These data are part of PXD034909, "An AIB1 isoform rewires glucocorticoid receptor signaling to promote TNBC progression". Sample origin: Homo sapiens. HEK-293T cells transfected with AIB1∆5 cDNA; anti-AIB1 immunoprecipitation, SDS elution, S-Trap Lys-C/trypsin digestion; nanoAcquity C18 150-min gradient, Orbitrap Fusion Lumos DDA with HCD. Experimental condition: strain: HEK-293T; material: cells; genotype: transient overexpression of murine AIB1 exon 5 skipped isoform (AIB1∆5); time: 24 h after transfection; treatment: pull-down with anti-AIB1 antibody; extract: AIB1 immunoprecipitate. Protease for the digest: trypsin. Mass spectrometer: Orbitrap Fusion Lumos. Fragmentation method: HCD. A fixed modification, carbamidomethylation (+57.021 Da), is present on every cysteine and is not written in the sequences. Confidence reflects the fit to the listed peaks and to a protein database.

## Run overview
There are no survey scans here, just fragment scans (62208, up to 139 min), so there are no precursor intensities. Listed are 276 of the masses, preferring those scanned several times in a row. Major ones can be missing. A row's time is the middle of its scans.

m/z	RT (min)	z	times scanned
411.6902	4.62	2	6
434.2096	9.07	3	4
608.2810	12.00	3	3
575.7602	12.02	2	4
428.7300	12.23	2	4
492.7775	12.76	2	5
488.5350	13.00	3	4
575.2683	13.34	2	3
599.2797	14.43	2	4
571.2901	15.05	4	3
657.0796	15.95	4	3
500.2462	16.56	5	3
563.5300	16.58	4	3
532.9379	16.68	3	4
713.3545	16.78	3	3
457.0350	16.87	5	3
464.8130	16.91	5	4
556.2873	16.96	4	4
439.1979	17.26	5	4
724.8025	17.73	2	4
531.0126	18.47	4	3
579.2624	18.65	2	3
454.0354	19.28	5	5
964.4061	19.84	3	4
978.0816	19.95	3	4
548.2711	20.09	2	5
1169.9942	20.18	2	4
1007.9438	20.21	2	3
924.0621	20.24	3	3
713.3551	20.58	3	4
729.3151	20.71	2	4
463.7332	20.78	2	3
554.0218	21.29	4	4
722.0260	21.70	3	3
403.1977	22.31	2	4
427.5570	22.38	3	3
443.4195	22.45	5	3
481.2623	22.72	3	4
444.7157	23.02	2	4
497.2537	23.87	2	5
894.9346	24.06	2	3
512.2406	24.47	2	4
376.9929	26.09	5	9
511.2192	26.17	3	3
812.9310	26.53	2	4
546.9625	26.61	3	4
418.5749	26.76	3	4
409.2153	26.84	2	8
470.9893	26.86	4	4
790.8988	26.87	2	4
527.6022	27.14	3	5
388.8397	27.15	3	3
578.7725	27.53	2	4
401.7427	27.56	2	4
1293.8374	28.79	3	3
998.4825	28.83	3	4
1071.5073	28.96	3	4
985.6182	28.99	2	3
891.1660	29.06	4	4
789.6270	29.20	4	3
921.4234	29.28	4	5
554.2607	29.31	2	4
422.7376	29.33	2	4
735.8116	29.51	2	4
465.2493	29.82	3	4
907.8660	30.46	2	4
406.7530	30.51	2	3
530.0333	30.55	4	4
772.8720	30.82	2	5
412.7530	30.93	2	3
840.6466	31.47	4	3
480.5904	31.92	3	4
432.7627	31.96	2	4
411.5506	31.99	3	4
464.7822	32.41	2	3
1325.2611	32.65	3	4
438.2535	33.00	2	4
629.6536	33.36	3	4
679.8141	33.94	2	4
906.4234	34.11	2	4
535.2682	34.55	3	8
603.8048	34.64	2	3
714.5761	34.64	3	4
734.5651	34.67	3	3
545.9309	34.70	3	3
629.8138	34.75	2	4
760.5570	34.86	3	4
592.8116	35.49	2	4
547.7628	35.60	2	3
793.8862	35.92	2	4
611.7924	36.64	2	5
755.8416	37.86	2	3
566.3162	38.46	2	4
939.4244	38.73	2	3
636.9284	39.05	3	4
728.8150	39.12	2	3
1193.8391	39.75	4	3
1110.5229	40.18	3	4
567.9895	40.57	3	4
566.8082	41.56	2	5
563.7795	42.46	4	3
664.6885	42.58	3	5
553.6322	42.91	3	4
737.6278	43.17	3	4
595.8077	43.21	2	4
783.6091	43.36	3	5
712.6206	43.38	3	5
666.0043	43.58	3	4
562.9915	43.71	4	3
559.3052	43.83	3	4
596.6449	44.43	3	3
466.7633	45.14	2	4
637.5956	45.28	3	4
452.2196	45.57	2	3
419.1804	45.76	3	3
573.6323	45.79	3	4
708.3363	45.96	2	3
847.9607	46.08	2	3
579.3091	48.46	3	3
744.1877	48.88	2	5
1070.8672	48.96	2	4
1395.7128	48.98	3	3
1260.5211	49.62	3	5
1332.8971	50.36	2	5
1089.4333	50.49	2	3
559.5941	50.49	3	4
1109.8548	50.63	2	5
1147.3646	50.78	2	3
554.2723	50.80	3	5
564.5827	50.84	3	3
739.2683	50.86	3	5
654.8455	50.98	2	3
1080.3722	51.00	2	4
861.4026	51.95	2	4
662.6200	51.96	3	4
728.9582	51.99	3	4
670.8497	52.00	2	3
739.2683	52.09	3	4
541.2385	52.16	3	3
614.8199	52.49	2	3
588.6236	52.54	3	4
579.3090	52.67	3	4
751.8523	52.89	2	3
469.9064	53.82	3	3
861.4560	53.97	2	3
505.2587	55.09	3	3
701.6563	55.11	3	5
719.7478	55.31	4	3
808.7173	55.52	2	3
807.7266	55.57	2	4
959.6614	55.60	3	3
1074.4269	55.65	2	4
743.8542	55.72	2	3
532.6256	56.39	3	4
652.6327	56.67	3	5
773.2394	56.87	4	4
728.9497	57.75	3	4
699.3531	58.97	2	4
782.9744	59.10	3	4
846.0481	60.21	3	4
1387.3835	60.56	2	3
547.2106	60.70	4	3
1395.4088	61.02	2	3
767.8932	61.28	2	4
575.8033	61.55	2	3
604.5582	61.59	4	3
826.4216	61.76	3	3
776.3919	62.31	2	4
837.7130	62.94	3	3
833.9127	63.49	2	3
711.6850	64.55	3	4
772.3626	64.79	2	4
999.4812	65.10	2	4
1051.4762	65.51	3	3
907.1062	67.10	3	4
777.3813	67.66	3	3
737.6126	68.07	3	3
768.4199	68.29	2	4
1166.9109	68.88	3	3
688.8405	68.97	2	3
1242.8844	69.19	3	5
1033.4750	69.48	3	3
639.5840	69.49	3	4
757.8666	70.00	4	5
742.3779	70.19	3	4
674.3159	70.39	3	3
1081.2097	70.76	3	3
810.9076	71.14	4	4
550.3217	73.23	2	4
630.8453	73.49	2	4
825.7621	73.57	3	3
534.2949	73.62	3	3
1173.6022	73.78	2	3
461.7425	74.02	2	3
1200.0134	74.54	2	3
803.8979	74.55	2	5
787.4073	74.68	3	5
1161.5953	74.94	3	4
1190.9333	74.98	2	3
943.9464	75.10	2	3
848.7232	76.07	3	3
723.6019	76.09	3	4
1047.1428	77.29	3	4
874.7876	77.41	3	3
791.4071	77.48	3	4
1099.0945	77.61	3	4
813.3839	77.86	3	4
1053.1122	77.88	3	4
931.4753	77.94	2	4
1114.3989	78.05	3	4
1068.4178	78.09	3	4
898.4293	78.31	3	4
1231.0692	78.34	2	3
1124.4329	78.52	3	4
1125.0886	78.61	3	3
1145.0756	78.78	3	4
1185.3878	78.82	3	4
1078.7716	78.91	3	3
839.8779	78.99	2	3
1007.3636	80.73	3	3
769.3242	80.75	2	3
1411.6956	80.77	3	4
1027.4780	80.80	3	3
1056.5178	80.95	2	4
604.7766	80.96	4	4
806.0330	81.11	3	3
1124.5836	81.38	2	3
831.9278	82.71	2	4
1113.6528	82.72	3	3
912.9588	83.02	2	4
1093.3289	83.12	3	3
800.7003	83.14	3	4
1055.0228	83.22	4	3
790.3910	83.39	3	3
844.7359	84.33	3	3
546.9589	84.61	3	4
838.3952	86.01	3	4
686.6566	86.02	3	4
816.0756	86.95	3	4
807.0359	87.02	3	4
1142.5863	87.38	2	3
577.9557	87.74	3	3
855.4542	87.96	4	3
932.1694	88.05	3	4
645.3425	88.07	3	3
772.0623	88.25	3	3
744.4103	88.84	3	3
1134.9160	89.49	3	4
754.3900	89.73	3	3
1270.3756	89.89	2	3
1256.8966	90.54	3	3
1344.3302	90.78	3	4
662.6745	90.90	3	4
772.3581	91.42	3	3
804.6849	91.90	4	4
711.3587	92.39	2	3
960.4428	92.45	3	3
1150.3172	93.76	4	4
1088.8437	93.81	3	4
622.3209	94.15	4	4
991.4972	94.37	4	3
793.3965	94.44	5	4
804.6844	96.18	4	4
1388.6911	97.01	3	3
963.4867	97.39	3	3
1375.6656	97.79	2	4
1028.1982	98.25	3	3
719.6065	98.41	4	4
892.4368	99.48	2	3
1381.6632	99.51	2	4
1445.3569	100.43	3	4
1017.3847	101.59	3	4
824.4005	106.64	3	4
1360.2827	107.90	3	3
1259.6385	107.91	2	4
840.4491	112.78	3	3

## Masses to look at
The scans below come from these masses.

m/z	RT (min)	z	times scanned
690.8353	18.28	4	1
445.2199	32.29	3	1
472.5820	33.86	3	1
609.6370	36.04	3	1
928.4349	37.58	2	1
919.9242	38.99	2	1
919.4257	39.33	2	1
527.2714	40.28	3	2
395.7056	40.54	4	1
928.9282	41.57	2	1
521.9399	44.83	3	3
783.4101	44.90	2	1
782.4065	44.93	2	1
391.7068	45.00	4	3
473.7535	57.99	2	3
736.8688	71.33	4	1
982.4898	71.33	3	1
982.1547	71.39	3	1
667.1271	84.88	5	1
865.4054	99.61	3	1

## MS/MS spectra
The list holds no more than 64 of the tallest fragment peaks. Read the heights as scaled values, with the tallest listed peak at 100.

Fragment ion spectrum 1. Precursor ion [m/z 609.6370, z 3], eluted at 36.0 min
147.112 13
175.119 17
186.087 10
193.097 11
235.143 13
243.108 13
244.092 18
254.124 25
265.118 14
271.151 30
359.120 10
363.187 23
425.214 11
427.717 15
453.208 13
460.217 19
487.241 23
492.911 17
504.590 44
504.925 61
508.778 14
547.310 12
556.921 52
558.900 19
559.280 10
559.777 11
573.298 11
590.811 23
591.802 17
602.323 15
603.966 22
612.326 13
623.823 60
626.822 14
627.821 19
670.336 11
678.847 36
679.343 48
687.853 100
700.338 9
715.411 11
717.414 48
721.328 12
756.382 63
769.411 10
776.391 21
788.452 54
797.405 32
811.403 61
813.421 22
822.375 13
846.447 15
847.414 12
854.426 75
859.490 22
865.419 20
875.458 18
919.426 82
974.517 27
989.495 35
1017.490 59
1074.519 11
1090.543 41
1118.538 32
Peptide call: DSLHQTESVLEEQRR
Estimated probability: 90%
Ion assignments: y1 at 175.12 | a4 at 425.21 | b4 at 453.21 | y12^3+ at 504.59 | y12^3+ M+1 at 504.93 | y8^2+ at 508.78 | y9^2+ at 573.30 | parent-17^3+ at 603.97 | y10^2+ at 623.82 | y11-18^2+ at 678.85 | y11-17^2+ at 679.34 | y11^2+ at 687.85 | y5-17 at 700.34 | y12^2+ at 756.38 | y6-17 at 813.42

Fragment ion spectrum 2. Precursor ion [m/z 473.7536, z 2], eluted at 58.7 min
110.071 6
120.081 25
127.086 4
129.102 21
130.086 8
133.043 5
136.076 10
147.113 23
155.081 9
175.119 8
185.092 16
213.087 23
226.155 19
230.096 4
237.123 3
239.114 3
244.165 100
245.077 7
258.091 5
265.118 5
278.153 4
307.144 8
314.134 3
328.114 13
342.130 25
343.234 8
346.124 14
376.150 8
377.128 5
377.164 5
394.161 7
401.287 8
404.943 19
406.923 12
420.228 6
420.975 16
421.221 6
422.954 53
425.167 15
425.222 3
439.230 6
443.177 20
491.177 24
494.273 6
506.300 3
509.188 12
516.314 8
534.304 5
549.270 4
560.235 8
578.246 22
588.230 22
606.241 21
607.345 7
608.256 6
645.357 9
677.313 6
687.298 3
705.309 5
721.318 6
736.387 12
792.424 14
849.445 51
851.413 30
Peptide call: PGFEDIIR
Estimated probability: 99%
Ion assignments: Imm-F at 120.08 | a2 at 127.09 | b2 at 155.08 | y1 at 175.12 | y3 at 401.29 | y7^2+ at 425.22 | y4 at 516.31 | y5 at 645.36 | y6 at 792.42 | y7 at 849.45

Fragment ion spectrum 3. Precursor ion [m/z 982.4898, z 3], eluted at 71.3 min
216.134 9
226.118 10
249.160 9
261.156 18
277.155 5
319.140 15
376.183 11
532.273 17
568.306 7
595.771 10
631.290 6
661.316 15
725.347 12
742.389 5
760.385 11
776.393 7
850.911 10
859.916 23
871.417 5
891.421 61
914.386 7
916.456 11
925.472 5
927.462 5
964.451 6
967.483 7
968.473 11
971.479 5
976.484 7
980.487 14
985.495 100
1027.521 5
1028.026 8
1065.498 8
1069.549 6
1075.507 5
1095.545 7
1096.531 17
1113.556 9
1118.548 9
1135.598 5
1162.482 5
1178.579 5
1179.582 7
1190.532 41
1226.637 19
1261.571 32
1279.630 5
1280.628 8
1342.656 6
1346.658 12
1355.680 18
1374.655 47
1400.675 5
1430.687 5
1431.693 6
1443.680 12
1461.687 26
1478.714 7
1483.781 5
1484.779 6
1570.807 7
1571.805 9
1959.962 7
Peptide call: YLLDRDDPSDALSKELQPQVEGVDNK with an M+1 precursor
Estimated probability: 99%
Ion assignments: internal SK at 216.13 | internal QP at 226.12 | a2 at 249.16 | y2 at 261.16 | b2 at 277.16 | y3 at 376.18 | y5 at 532.27 | b10^2+ at 595.77 | b11^2+ at 631.29 | y6 at 661.32 | y13^2+ at 742.39 | y7 at 760.39 | b6 at 776.39 | b15-18^2+ at 850.91 | b15^2+ at 859.92 | y8-17 at 871.42 | b7 at 891.42 | b16^2+ at 916.46 | y9-18 at 967.48 | y9-17 at 968.47 | b17-18^2+ at 971.48 | parent-17^3+ at 976.48 | b17^2+ at 980.49 | y9 at 985.50 | y19^2+ at 1027.52 | y19^2+ M+1 at 1028.03 | b9 at 1075.51 | y10-18 at 1095.55 | y10-17 at 1096.53 | y10 at 1113.56 | b10 at 1190.53 | y11 at 1226.64 | b11 at 1261.57 | b24^2+ at 1342.66 | a12 at 1346.66 | y12 at 1355.68 | b12 at 1374.66 | b13-18 at 1443.68 | b13 at 1461.69 | y13 at 1483.78 | y13 M+1 at 1484.78 | y14 at 1570.81 | y14 M+1 at 1571.81 | b17 at 1959.96

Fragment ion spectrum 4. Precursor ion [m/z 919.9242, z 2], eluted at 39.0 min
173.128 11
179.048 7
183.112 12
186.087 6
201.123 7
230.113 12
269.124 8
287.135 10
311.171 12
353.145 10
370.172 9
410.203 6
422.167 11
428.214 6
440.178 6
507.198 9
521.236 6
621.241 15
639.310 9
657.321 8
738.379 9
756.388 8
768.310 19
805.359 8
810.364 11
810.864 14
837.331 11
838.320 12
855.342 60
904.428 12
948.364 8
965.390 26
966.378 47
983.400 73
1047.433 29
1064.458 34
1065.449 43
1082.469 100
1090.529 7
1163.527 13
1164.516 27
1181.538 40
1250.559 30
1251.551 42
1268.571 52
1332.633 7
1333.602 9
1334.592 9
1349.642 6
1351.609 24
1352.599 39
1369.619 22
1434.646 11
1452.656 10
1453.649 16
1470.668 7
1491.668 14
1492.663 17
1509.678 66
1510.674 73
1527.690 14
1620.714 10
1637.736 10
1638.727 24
Peptide call: not identified

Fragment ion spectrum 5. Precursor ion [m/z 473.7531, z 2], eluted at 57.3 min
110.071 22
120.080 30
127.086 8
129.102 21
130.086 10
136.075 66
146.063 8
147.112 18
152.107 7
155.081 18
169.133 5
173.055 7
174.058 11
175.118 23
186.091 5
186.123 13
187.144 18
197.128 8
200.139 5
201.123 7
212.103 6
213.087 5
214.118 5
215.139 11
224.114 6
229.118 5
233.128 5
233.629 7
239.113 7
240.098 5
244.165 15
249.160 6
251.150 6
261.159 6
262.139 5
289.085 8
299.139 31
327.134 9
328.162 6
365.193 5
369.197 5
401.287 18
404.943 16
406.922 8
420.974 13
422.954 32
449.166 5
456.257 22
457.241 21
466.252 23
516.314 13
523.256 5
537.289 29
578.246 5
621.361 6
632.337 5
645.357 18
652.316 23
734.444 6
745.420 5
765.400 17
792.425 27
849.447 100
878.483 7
The same precursor as scan 2. Recurring here: scan 2's b2, y1, y3, y4, y5, y6 and y7.
Peptide call: PGFEDIIR
Estimated probability: 99%
Ion assignments: Imm-F at 120.08 | a2 at 127.09 | b2 at 155.08 | y1 at 175.12 | y3 at 401.29 | internal GFED at 449.17 | y4 at 516.31 | y5 at 645.36 | y6 at 792.43 | y7 at 849.45

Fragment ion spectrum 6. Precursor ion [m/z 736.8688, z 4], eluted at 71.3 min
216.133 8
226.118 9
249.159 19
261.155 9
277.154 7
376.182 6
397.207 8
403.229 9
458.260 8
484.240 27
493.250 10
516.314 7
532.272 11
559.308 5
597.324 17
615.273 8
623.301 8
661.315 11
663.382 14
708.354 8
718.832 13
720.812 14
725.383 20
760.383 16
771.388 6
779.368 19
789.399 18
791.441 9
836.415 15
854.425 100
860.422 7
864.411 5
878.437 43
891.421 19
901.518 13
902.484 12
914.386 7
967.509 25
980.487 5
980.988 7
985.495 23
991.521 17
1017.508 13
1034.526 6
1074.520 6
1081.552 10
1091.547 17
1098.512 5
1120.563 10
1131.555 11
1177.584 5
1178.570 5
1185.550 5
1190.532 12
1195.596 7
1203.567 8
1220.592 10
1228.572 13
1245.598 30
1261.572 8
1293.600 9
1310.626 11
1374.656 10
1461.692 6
Peptide call: YLLDRDDPSDALSKELQPQVEGVDNK
Estimated probability: 99%
Ion assignments: a2 at 249.16 | y2 at 261.16 | b2 at 277.15 | y3 at 376.18 | internal LSKE at 458.26 | internal PSDAL at 484.24 | y9^2+ at 493.25 | y5 at 532.27 | y6 at 661.32 | y7 at 760.38 | b7 at 891.42 | b17^2+ at 980.49 | b17^2+ M+1 at 980.99 | y9 at 985.50 | b10 at 1190.53 | y22^2+ at 1220.59 | b11 at 1261.57 | b12 at 1374.66 | b13 at 1461.69
Likely co-fragmented peptide: LGEHNIDVLEGNEQFINAAK, charge 3, m/z 737.71; its peaks: y4 at 403.23 | y5 at 516.31 | y6 at 663.38 | b7 at 779.37 | y7 at 791.44 | b8 at 878.44 | b9 at 991.52 | y9 at 1034.53 | y10 at 1091.55 | b10 at 1120.56 | b11 at 1177.58

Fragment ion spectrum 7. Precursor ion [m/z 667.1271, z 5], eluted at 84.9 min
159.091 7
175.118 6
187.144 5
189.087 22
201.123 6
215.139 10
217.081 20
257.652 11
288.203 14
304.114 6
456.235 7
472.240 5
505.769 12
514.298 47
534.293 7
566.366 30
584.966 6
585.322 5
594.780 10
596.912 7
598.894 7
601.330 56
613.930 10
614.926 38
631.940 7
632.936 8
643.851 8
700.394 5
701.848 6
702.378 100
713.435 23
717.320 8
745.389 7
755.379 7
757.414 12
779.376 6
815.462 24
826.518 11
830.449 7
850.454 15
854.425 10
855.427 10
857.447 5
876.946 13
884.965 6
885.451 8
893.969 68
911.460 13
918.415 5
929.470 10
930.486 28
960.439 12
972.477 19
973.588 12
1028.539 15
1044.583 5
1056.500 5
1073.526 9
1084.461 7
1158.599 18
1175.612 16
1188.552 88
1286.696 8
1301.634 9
Peptide call: DSNQTPHLLLTEDDPQSQHMTLSQAFHLK
Estimated probability: 60%
Ion assignments: y15^3+ at 584.97 | y13-18^2+ at 755.38 | y7 at 830.45 | y15^2+ at 876.95 | y24^3+ at 929.47 | y9 at 1044.58 | y18^2+ at 1056.50 | y10-17 at 1158.60 | y10 at 1175.61

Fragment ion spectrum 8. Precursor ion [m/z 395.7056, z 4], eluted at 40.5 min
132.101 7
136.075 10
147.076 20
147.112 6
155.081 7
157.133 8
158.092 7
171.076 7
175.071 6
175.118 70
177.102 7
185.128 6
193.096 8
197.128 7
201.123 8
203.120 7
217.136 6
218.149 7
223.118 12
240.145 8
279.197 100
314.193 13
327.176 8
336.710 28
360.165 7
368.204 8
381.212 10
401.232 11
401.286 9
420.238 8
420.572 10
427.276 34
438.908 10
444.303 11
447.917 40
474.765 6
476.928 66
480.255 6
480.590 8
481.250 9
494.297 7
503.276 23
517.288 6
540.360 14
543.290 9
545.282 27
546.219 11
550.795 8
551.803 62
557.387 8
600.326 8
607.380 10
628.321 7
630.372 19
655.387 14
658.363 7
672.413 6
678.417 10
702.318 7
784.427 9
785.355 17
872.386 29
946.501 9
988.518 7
Peptide call: SSM[Oxidation]RPGFEDIIRR
Estimated probability: 99%
Ion assignments: a2 at 147.08 | internal PG at 155.08 | y1-17 at 158.09 | b2 at 175.07 | y1 at 175.12 | y4^2+ at 279.20 | y2-17 at 314.19 | y5^2+ at 336.71 | y9^3+ at 368.20 | y6^2+ at 401.23 | y10^3+ at 420.24 | y10^3+ M+1 at 420.57 | y3-17 at 427.28 | y3 at 444.30 | y7^2+ at 474.77 | y8^2+ at 503.28 | y4-17 at 540.36 | y9-17^2+ at 543.29 | internal PGFED at 546.22 | y9^2+ at 551.80 | y4 at 557.39 | y5-17 at 655.39 | y5 at 672.41 | y6-17 at 784.43 | y8-17 at 988.52

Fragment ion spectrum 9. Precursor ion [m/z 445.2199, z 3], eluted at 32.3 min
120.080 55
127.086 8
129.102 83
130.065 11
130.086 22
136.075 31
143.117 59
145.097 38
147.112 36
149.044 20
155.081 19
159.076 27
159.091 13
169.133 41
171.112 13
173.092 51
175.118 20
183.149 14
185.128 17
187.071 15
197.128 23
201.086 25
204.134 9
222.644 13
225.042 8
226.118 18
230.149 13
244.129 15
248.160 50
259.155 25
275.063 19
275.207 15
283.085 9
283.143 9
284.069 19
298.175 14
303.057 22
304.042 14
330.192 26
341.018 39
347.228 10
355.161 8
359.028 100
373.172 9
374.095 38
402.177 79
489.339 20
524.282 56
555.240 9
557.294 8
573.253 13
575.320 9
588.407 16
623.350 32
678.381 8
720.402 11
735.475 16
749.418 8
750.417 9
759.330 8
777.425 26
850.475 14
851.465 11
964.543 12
Peptide call: AEDKEWMPVTK
Estimated probability: 99%
Ion assignments: y1-18 at 129.10 | y1-17 at 130.09 | y1 at 147.11 | Imm-W at 159.09 | a2 at 173.09 | b2 at 201.09 | y4^2+ at 222.64 | y2-18 at 230.15 | y2 at 248.16 | y3 at 347.23 | b5-18 at 555.24 | b5 at 573.25 | y5 at 575.32 | b6 at 759.33

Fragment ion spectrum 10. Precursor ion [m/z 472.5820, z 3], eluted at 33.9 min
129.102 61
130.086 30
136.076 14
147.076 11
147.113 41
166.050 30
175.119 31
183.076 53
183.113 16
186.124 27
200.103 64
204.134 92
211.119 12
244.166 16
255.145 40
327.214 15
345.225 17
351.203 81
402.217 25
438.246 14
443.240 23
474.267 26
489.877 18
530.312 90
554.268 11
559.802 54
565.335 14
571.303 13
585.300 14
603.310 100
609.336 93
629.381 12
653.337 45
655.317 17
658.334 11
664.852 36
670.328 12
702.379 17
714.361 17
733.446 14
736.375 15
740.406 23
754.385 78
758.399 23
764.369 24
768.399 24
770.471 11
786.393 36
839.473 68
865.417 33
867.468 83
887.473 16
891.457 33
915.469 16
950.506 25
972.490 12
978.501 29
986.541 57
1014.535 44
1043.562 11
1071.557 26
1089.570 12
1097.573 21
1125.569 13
Peptide call: CKIPNTVEEAVR
Estimated probability: 99%
Ion assignments: y1 at 175.12 | y3-18 at 327.21 | y3 at 345.23 | b3 at 402.22 | y4 at 474.27 | y5-18 at 585.30 | y5 at 603.31 | y6 at 702.38 | b6 at 714.36 | y7-17 at 786.39

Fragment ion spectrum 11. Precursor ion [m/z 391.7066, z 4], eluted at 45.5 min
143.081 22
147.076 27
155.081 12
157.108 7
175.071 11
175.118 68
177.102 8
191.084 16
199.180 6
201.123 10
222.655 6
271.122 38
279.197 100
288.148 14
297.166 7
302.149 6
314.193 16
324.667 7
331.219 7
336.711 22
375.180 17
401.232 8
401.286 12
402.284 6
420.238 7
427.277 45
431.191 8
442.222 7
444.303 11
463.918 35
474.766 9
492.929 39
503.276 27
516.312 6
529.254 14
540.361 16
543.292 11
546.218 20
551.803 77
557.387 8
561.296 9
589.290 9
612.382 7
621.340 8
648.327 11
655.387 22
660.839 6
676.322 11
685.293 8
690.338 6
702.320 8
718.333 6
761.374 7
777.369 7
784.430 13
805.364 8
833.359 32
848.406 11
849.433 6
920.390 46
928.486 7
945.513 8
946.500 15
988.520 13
Against scan 8, this peptide measures about 16.00 Da lighter. Recurring here: that scan's y4, y4^2+, y5^2+, y6^2+, y7^2+, y8^2+, y9^2+ and y10^3+.
Peptide call: SSMRPGFEDIIRR
Estimated probability: 99%
Ion assignments: a2 at 147.08 | internal PG at 155.08 | y1-18 at 157.11 | b2 at 175.07 | y1 at 175.12 | y3^2+ at 222.66 | y4^2+ at 279.20 | internal MR at 288.15 | internal PGF at 302.15 | y2-17 at 314.19 | y2 at 331.22 | y5^2+ at 336.71 | internal SMR at 375.18 | y6^2+ at 401.23 | y10^3+ at 420.24 | y3-17 at 427.28 | internal PGFE at 431.19 | internal MRPG at 442.22 | y3 at 444.30 | y11^3+ at 463.92 | y7^2+ at 474.77 | y12^3+ at 492.93 | y8^2+ at 503.28 | y4-17 at 540.36 | y9-17^2+ at 543.29 | internal PGFED at 546.22 | y9^2+ at 551.80 | y4 at 557.39 | y10-17^2+ at 621.34 | y5-17 at 655.39 | y6-17 at 784.43 | y8-17 at 988.52

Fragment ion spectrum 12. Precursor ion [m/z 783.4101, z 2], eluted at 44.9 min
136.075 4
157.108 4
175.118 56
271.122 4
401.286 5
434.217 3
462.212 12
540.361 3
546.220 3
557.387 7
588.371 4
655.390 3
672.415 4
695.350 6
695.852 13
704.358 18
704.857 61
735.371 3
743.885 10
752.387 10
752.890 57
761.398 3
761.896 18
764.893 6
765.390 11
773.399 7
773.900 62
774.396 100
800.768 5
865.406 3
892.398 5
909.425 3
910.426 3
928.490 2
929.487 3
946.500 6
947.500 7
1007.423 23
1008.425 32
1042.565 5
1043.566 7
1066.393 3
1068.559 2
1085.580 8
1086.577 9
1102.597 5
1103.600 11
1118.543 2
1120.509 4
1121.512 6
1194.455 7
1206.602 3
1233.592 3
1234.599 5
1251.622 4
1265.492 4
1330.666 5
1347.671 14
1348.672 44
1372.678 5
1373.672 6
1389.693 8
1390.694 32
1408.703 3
Peptide call: SSMRPGFEDIIRR with an M+2 precursor
Estimated probability: 99%
Ion assignments: y1-18 at 157.11 | y1 at 175.12 | a4 at 434.22 | b4 at 462.21 | y4-17 at 540.36 | internal PGFED at 546.22 | y4 at 557.39 | y5-17 at 655.39 | y5 at 672.42 | b12^2+ at 695.35 | b12^2+ M+1 at 695.85 | parent-18^2+ at 773.40 | parent-17^2+ at 773.90 | parent-17^2+ M+1 at 774.40 | b8 at 892.40 | b9 at 1007.42 | b9 M+1 at 1008.43 | y9-17 at 1085.58 | y9-17 M+1 at 1086.58 | y9 at 1102.60 | y9 M+1 at 1103.60 | b10 at 1120.51 | b10 M+1 at 1121.51 | b11 at 1233.59 | b11 M+1 at 1234.60 | b12-17 at 1372.68 | b12-17 M+1 at 1373.67 | b12 at 1389.69 | b12 M+1 at 1390.69

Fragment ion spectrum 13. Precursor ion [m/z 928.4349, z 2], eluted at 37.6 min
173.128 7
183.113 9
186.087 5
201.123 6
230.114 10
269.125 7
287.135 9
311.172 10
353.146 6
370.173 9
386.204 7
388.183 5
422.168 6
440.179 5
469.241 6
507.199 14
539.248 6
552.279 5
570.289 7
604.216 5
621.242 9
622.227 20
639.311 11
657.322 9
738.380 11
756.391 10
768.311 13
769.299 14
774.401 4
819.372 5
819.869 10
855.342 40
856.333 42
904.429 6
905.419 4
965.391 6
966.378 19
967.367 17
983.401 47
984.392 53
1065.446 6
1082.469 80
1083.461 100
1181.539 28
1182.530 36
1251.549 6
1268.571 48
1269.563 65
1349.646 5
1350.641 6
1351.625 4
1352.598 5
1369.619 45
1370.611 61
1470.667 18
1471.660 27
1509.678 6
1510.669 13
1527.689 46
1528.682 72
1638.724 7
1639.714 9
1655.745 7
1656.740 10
Peptide call: VTQGTTSVVQSFNRGDC
Estimated probability: 99%
Ion assignments: a2 at 173.13 | b2-18 at 183.11 | internal QG at 186.09 | b2 at 201.12 | internal TQ at 230.11 | internal TQG-18 at 269.13 | internal TQG at 287.14 | b3-18 at 311.17 | b4 at 386.20 | internal TQGT at 388.18 | b5-18 at 469.24 | y4 at 507.20 | b6-18 at 570.29 | y5-17 at 604.22 | y5 at 621.24 | b7-18 at 657.32 | b8-18 at 756.39 | y6 at 768.31 | b8 at 774.40 | y15-18^2+ at 819.37 | y15-17^2+ at 819.87 | y7 at 855.34 | y8-18 at 965.39 | y8-17 at 966.38 | y8 at 983.40 | y9-17 at 1065.45 | y9 at 1082.47 | y10 at 1181.54 | y11-17 at 1251.55 | y11 at 1268.57 | y12-17 at 1352.60 | y12 at 1369.62 | y12 M+1 at 1370.61 | y13 at 1470.67 | y13 M+1 at 1471.66 | y14-18 at 1509.68 | y14-17 at 1510.67 | y14 at 1527.69 | y14 M+1 at 1528.68 | y15-17 at 1638.72 | y15-17 M+1 at 1639.71 | y15 at 1655.75 | y15 M+1 at 1656.74

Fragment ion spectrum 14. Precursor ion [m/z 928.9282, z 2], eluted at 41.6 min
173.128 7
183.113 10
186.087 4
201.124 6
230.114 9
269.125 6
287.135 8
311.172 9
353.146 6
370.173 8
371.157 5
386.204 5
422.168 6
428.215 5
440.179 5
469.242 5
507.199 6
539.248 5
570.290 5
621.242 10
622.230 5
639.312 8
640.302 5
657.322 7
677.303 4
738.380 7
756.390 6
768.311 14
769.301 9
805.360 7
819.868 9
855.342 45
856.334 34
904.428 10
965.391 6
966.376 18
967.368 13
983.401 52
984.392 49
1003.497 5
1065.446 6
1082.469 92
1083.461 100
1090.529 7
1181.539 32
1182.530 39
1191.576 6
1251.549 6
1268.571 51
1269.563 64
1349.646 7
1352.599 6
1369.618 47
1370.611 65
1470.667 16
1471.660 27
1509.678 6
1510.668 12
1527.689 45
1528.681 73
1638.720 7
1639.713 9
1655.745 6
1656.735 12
Relative to scan 13, the neutral mass is about 0.99 Da heavier. Recurring here: scan 13's b2, b4 and y4. Shifted by that mass: that scan's y5 to 622.23, y6 to 769.30, y7 to 856.33, y8 to 984.39, y9 to 1083.46.
Peptide call: VTQGTTSVVQSFN[Deamidated]RGDC
Estimated probability: 60%
Runners-up: VTQGTTSVVQ[Deamidated]SFNRGDC, 30%
Ion assignments (top candidate): a2 at 173.13 | b2-18 at 183.11 | internal QG at 186.09 | b2 at 201.12 | internal TQ at 230.11 | internal TQG-18 at 269.13 | internal TQG at 287.14 | b3-18 at 311.17 | b4 at 386.20 | b5-18 at 469.24 | y4 at 507.20 | b6-18 at 570.29 | y5 at 622.23 | b7-18 at 657.32 | b8-18 at 756.39 | y6 at 769.30 | y15-18^2+ at 819.87 | y7 at 856.33 | y8-18 at 966.38 | y8-17 at 967.37 | y8 at 984.39 | y9-18 at 1065.45 | y9 at 1083.46 | y10 at 1182.53 | y11-18 at 1251.55 | y11 at 1269.56 | y12-18 at 1352.60 | y12 at 1370.61 | y13 at 1471.66 | y14-18 at 1510.67 | y14 at 1528.68 | y15-18 at 1638.72 | y15-17 at 1639.71 | y15 at 1656.74

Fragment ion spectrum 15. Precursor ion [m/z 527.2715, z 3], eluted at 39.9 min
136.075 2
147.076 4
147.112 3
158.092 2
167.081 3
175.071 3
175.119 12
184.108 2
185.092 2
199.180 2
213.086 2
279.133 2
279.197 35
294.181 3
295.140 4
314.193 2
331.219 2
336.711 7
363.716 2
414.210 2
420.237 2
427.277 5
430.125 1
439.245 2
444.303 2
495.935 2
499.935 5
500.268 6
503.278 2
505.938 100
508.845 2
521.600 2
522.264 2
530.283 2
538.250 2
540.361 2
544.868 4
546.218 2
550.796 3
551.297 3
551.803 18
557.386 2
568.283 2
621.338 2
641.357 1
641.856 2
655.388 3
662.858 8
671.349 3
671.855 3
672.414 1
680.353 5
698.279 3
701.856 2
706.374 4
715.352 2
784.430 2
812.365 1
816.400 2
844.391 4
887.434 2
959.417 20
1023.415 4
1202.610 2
Same neutral mass as scan 8, in a different charge state. The peaks in common include that scan's y3, y4, y4^2+, y5, y5^2+, y8^2+, y9^2+ and y10^3+.
Peptide call: SSM[Oxidation]RPGFEDIIRR
Estimated probability: 99%
Ion assignments: a2 at 147.08 | y1-17 at 158.09 | b2 at 175.07 | y1 at 175.12 | y4^2+ at 279.20 | y2-17 at 314.19 | y2 at 331.22 | y5^2+ at 336.71 | b4-64 at 414.21 | y10^3+ at 420.24 | y3-17 at 427.28 | y3 at 444.30 | y8^2+ at 503.28 | parent-64^3+ at 505.94 | parent-17^3+ at 521.60 | y4-17 at 540.36 | internal PGFED at 546.22 | y9^2+ at 551.80 | y4 at 557.39 | b6-64 at 568.28 | y10-17^2+ at 621.34 | y5-17 at 655.39 | y5 at 672.41 | b7-64 at 715.35 | y6-17 at 784.43 | b8-64 at 844.39 | b9-64 at 959.42 | b9 at 1023.42

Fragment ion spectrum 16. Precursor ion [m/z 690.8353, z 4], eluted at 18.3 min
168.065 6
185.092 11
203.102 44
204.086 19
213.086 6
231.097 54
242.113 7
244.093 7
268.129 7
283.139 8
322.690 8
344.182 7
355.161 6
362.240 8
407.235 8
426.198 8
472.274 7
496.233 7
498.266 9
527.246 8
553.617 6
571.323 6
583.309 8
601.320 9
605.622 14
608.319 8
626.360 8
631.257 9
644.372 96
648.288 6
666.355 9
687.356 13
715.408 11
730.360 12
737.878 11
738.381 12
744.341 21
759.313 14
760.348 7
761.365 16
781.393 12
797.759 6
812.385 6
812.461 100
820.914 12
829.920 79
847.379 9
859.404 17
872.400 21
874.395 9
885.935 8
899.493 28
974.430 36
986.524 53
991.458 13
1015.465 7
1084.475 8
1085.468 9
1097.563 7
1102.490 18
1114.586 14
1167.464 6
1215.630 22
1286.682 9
Peptide call: TEIKEEEDQPSTSATQSSPAPGQSKK
Estimated probability: 99%
Ion assignments: internal PS at 185.09 | a2 at 203.10 | b2-18 at 213.09 | b2 at 231.10 | internal DQ at 244.09 | internal PGQ at 283.14 | y6^2+ at 322.69 | b3 at 344.18 | y3 at 362.24 | b4 at 472.27 | internal PGQSK at 498.27 | y17^3+ at 553.62 | b5-18 at 583.31 | b5 at 601.32 | y12^2+ at 608.32 | y6-18 at 626.36 | y6 at 644.37 | y14^2+ at 687.36 | y7 at 715.41 | b6 at 730.36 | y15^2+ at 737.88 | y15^2+ M+1 at 738.38 | y16^2+ at 781.39 | y8 at 812.46 | y17-18^2+ at 820.91 | y17^2+ at 829.92 | b7 at 859.40 | y9 at 899.49 | b8 at 974.43 | y10 at 986.52 | b9-18 at 1084.48 | b9-17 at 1085.47 | y11-17 at 1097.56 | b9 at 1102.49 | y11 at 1114.59 | y12 at 1215.63

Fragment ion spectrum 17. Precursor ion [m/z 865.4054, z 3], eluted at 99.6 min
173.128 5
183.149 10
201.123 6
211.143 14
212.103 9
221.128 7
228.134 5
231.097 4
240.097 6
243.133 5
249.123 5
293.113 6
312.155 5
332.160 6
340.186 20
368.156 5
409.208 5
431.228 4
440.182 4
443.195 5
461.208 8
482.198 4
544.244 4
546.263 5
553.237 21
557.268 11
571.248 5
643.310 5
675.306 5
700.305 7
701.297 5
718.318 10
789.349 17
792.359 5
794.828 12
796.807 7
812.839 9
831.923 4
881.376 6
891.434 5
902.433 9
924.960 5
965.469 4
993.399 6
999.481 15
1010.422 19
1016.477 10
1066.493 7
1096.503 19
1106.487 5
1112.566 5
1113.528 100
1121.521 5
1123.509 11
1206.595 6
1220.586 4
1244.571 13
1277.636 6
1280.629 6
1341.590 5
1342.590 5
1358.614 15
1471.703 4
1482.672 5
Peptide call: EQQNAFYEILNMPNLNEEQRN
Estimated probability: 99%
Ion assignments: internal PN at 212.10 | internal LN at 228.13 | b2-18 at 240.10 | internal EI at 243.13 | internal YE at 293.11 | b3-18 at 368.16 | internal FYE at 440.18 | b4-18 at 482.20 | y4 at 546.26 | b5-18 at 553.24 | y9^2+ at 557.27 | b5 at 571.25 | y5 at 675.31 | b6-18 at 700.31 | b6 at 718.32 | y6 at 789.35 | b7 at 881.38 | y7 at 902.43 | b8-17 at 993.40 | b8 at 1010.42 | y8 at 1016.48 | y9-17 at 1096.50 | b9-17 at 1106.49 | y9 at 1113.53 | b9 at 1123.51 | y10 at 1244.57 | y11-17 at 1341.59 | y11-17 M+1 at 1342.59 | y11 at 1358.61 | y12 at 1471.70

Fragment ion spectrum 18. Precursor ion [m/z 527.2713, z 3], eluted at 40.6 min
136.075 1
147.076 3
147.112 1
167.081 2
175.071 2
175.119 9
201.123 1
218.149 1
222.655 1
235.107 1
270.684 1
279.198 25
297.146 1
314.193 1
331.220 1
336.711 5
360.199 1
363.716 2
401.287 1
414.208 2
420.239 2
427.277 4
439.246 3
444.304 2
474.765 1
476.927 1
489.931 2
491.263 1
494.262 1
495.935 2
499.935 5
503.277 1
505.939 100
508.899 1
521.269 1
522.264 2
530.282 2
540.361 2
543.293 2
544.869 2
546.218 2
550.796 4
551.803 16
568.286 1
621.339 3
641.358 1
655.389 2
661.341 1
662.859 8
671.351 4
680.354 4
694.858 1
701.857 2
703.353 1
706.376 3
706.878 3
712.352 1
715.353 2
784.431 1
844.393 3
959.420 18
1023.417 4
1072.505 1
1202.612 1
The same precursor as scan 15. The peaks in common include that scan's y1, y2, y3, y4^2+, y5^2+, y8^2+, y9^2+ and y10^3+.
Peptide call: SSM[Oxidation]RPGFEDIIRR
Estimated probability: 99%
Ion assignments: a2 at 147.08 | b2 at 175.07 | y1 at 175.12 | y3^2+ at 222.66 | y4-17^2+ at 270.68 | y4^2+ at 279.20 | y2-17 at 314.19 | y2 at 331.22 | y5^2+ at 336.71 | b4-64 at 414.21 | y10^3+ at 420.24 | y3-17 at 427.28 | y3 at 444.30 | y7^2+ at 474.77 | y8^2+ at 503.28 | parent-64^3+ at 505.94 | parent-18^3+ at 521.27 | y4-17 at 540.36 | y9-17^2+ at 543.29 | internal PGFED at 546.22 | y9^2+ at 551.80 | b6-64 at 568.29 | y10-17^2+ at 621.34 | y5-17 at 655.39 | y11-17^2+ at 694.86 | b12^2+ at 703.35 | b7-64 at 715.35 | y6-17 at 784.43 | b8-64 at 844.39 | b9-64 at 959.42 | b9 at 1023.42 | b10-64 at 1072.51

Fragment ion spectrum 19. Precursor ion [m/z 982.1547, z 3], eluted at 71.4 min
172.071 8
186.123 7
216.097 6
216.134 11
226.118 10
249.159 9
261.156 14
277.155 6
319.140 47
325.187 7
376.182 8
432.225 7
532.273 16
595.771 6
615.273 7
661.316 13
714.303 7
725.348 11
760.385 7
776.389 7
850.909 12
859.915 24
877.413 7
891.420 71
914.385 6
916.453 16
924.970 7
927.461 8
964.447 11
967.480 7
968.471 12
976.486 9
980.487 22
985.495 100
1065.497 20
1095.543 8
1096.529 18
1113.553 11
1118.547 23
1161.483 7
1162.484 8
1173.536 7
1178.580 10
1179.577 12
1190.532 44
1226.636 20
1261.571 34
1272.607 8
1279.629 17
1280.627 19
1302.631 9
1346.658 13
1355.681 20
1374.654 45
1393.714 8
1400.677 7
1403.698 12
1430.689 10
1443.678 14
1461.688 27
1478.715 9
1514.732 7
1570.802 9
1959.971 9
The same neutral mass as scan 6, at another charge and at about the same time. Recurring here: scan 6's b13, b17^2+, y2, y3, y5, y6, y7 and y9.
Peptide call: YLLDRDDPSDALSKELQPQVEGVDNK
Estimated probability: 99%
Ion assignments: internal SK at 216.13 | internal QP at 226.12 | a2 at 249.16 | y2 at 261.16 | b2 at 277.16 | internal PQV at 325.19 | y3 at 376.18 | y5 at 532.27 | b10^2+ at 595.77 | y6 at 661.32 | y7 at 760.39 | b6 at 776.39 | b15-18^2+ at 850.91 | b15^2+ at 859.92 | b7 at 891.42 | b16^2+ at 916.45 | y9-18 at 967.48 | y9-17 at 968.47 | parent-17^3+ at 976.49 | b17^2+ at 980.49 | y9 at 985.50 | y10-18 at 1095.54 | y10-17 at 1096.53 | y10 at 1113.55 | b10 at 1190.53 | y11 at 1226.64 | b11 at 1261.57 | a12 at 1346.66 | y12 at 1355.68 | b12 at 1374.65 | b13-18 at 1443.68 | b13 at 1461.69 | y14 at 1570.80 | b17 at 1959.97

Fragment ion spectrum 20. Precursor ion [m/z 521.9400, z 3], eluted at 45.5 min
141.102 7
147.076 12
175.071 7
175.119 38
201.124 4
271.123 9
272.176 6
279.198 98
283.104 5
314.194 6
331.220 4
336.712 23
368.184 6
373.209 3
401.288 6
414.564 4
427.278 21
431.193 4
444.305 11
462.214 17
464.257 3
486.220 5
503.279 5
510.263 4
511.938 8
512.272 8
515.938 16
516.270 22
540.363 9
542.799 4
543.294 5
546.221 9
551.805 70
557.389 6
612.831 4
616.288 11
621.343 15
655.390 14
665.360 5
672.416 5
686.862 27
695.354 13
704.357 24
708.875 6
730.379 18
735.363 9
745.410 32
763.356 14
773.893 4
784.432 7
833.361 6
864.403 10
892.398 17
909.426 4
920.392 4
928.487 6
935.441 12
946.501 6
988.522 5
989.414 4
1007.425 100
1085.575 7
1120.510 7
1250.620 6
Same neutral mass as scan 11, at another charge and at about the same time. Shared peaks include that scan's y1, y2, y3, y4, y4^2+, y5^2+, y8^2+ and y9^2+.
Peptide call: SSMRPGFEDIIRR
Estimated probability: 99%
Ion assignments: a2 at 147.08 | b2 at 175.07 | y1 at 175.12 | y4^2+ at 279.20 | y2-17 at 314.19 | y2 at 331.22 | y5^2+ at 336.71 | y3-17 at 427.28 | internal PGFE at 431.19 | y3 at 444.31 | b4 at 462.21 | y8^2+ at 503.28 | parent-18^3+ at 515.94 | parent-17^3+ at 516.27 | y4-17 at 540.36 | y9-18^2+ at 542.80 | y9-17^2+ at 543.29 | internal PGFED at 546.22 | y9^2+ at 551.81 | y4 at 557.39 | b6 at 616.29 | y10-17^2+ at 621.34 | y5-17 at 655.39 | y5 at 672.42 | y11-17^2+ at 686.86 | b12^2+ at 695.35 | y12-17^2+ at 730.38 | a7 at 735.36 | b7 at 763.36 | y6-17 at 784.43 | a8 at 864.40 | b8 at 892.40 | y8-17 at 988.52 | b9-18 at 989.41 | b9 at 1007.43 | y9-17 at 1085.58 | b10 at 1120.51

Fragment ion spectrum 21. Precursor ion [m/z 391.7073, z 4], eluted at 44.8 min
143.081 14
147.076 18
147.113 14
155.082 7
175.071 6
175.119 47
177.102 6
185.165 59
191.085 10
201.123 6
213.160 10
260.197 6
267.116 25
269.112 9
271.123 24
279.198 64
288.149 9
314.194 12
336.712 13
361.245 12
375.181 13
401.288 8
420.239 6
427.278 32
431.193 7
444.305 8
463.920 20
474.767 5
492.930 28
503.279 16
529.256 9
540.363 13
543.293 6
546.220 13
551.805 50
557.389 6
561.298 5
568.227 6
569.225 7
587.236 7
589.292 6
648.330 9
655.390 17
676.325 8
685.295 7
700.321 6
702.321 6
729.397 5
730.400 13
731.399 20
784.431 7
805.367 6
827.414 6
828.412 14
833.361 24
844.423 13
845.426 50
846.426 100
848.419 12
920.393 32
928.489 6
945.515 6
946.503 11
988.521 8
Same neutral mass as scan 20, at another charge. The peaks in common include scan 20's b2, y1, y3, y4, y4^2+, y5^2+, y8^2+ and y9^2+.
Peptide call: SSMRPGFEDIIRR
Estimated probability: 99%
Ion assignments: a2 at 147.08 | b2 at 175.07 | y1 at 175.12 | y4^2+ at 279.20 | y2-17 at 314.19 | y5^2+ at 336.71 | internal SMR at 375.18 | y10^3+ at 420.24 | y3-17 at 427.28 | internal PGFE at 431.19 | y3 at 444.31 | y11^3+ at 463.92 | y7^2+ at 474.77 | y12^3+ at 492.93 | y8^2+ at 503.28 | y4-17 at 540.36 | y9-17^2+ at 543.29 | internal PGFED at 546.22 | y9^2+ at 551.81 | y4 at 557.39 | y5-17 at 655.39 | y6-17 at 784.43 | y8-17 at 988.52

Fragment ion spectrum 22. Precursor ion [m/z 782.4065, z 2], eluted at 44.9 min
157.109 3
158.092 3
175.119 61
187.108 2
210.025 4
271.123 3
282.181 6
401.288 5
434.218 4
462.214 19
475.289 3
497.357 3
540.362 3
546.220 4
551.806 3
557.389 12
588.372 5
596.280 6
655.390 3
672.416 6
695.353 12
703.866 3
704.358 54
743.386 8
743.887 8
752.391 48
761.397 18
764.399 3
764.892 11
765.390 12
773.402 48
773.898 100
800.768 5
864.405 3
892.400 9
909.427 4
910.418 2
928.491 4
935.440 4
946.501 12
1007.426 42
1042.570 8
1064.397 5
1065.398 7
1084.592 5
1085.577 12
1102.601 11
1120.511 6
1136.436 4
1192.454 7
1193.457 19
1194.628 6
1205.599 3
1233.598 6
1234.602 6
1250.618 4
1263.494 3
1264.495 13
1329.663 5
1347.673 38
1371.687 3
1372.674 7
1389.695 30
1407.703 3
Same neutral mass as scan 20, at another charge. Recurring here: that scan's b8, b9, b10, b12^2+, y1, y4, y5 and y9^2+.
Peptide call: SSMRPGFEDIIRR
Estimated probability: 99%
Ion assignments: y1-18 at 157.11 | y1-17 at 158.09 | y1 at 175.12 | a4 at 434.22 | b4 at 462.21 | y4-17 at 540.36 | internal PGFED at 546.22 | y9^2+ at 551.81 | y4 at 557.39 | y5-17 at 655.39 | y5 at 672.42 | b12^2+ at 695.35 | parent-18^2+ at 773.40 | parent-17^2+ at 773.90 | a8 at 864.41 | b8 at 892.40 | b9 at 1007.43 | y9-18 at 1084.59 | y9-17 at 1085.58 | y9 at 1102.60 | b10 at 1120.51 | a11 at 1205.60 | b11 at 1233.60 | b11 M+1 at 1234.60 | b12-18 at 1371.69 | b12-17 at 1372.67 | b12 at 1389.70

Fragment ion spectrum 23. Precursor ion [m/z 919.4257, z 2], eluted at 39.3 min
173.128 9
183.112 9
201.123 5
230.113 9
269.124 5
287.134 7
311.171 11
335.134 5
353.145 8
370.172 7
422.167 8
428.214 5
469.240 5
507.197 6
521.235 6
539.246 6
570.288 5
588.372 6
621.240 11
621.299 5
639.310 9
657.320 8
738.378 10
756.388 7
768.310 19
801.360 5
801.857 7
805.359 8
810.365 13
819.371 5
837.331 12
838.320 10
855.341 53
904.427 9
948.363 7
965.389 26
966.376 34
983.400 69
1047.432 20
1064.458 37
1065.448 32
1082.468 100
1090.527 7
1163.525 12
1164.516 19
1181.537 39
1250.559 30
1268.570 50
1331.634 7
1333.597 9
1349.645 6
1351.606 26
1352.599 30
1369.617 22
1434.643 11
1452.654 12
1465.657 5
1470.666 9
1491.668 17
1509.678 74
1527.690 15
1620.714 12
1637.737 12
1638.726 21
Peptide call: unknown

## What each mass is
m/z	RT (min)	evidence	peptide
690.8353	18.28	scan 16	TEIKEEEDQPSTSATQSSPAPGQSKK
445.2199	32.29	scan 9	AEDKEWMPVTK
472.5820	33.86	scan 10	CKIPNTVEEAVR
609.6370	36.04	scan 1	DSLHQTESVLEEQRR
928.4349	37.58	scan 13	VTQGTTSVVQSFNRGDC
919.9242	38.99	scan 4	not assigned
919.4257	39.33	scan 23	not assigned
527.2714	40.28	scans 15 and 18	SSM[Oxidation]RPGFEDIIRR
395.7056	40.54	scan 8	SSM[Oxidation]RPGFEDIIRR
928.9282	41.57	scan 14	VTQGTTSVVQSFN[Deamidated]RGDC (site uncertain)
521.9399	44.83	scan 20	SSMRPGFEDIIRR
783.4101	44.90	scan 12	SSMRPGFEDIIRR with an M+2 precursor
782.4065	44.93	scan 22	SSMRPGFEDIIRR
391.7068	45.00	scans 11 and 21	SSMRPGFEDIIRR
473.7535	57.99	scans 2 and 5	PGFEDIIR
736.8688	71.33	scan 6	YLLDRDDPSDALSKELQPQVEGVDNK
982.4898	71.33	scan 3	YLLDRDDPSDALSKELQPQVEGVDNK with an M+1 precursor
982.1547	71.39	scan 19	YLLDRDDPSDALSKELQPQVEGVDNK
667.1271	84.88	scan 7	DSNQTPHLLLTEDDPQSQHMTLSQAFHLK (uncertain)
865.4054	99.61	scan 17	EQQNAFYEILNMPNLNEEQRN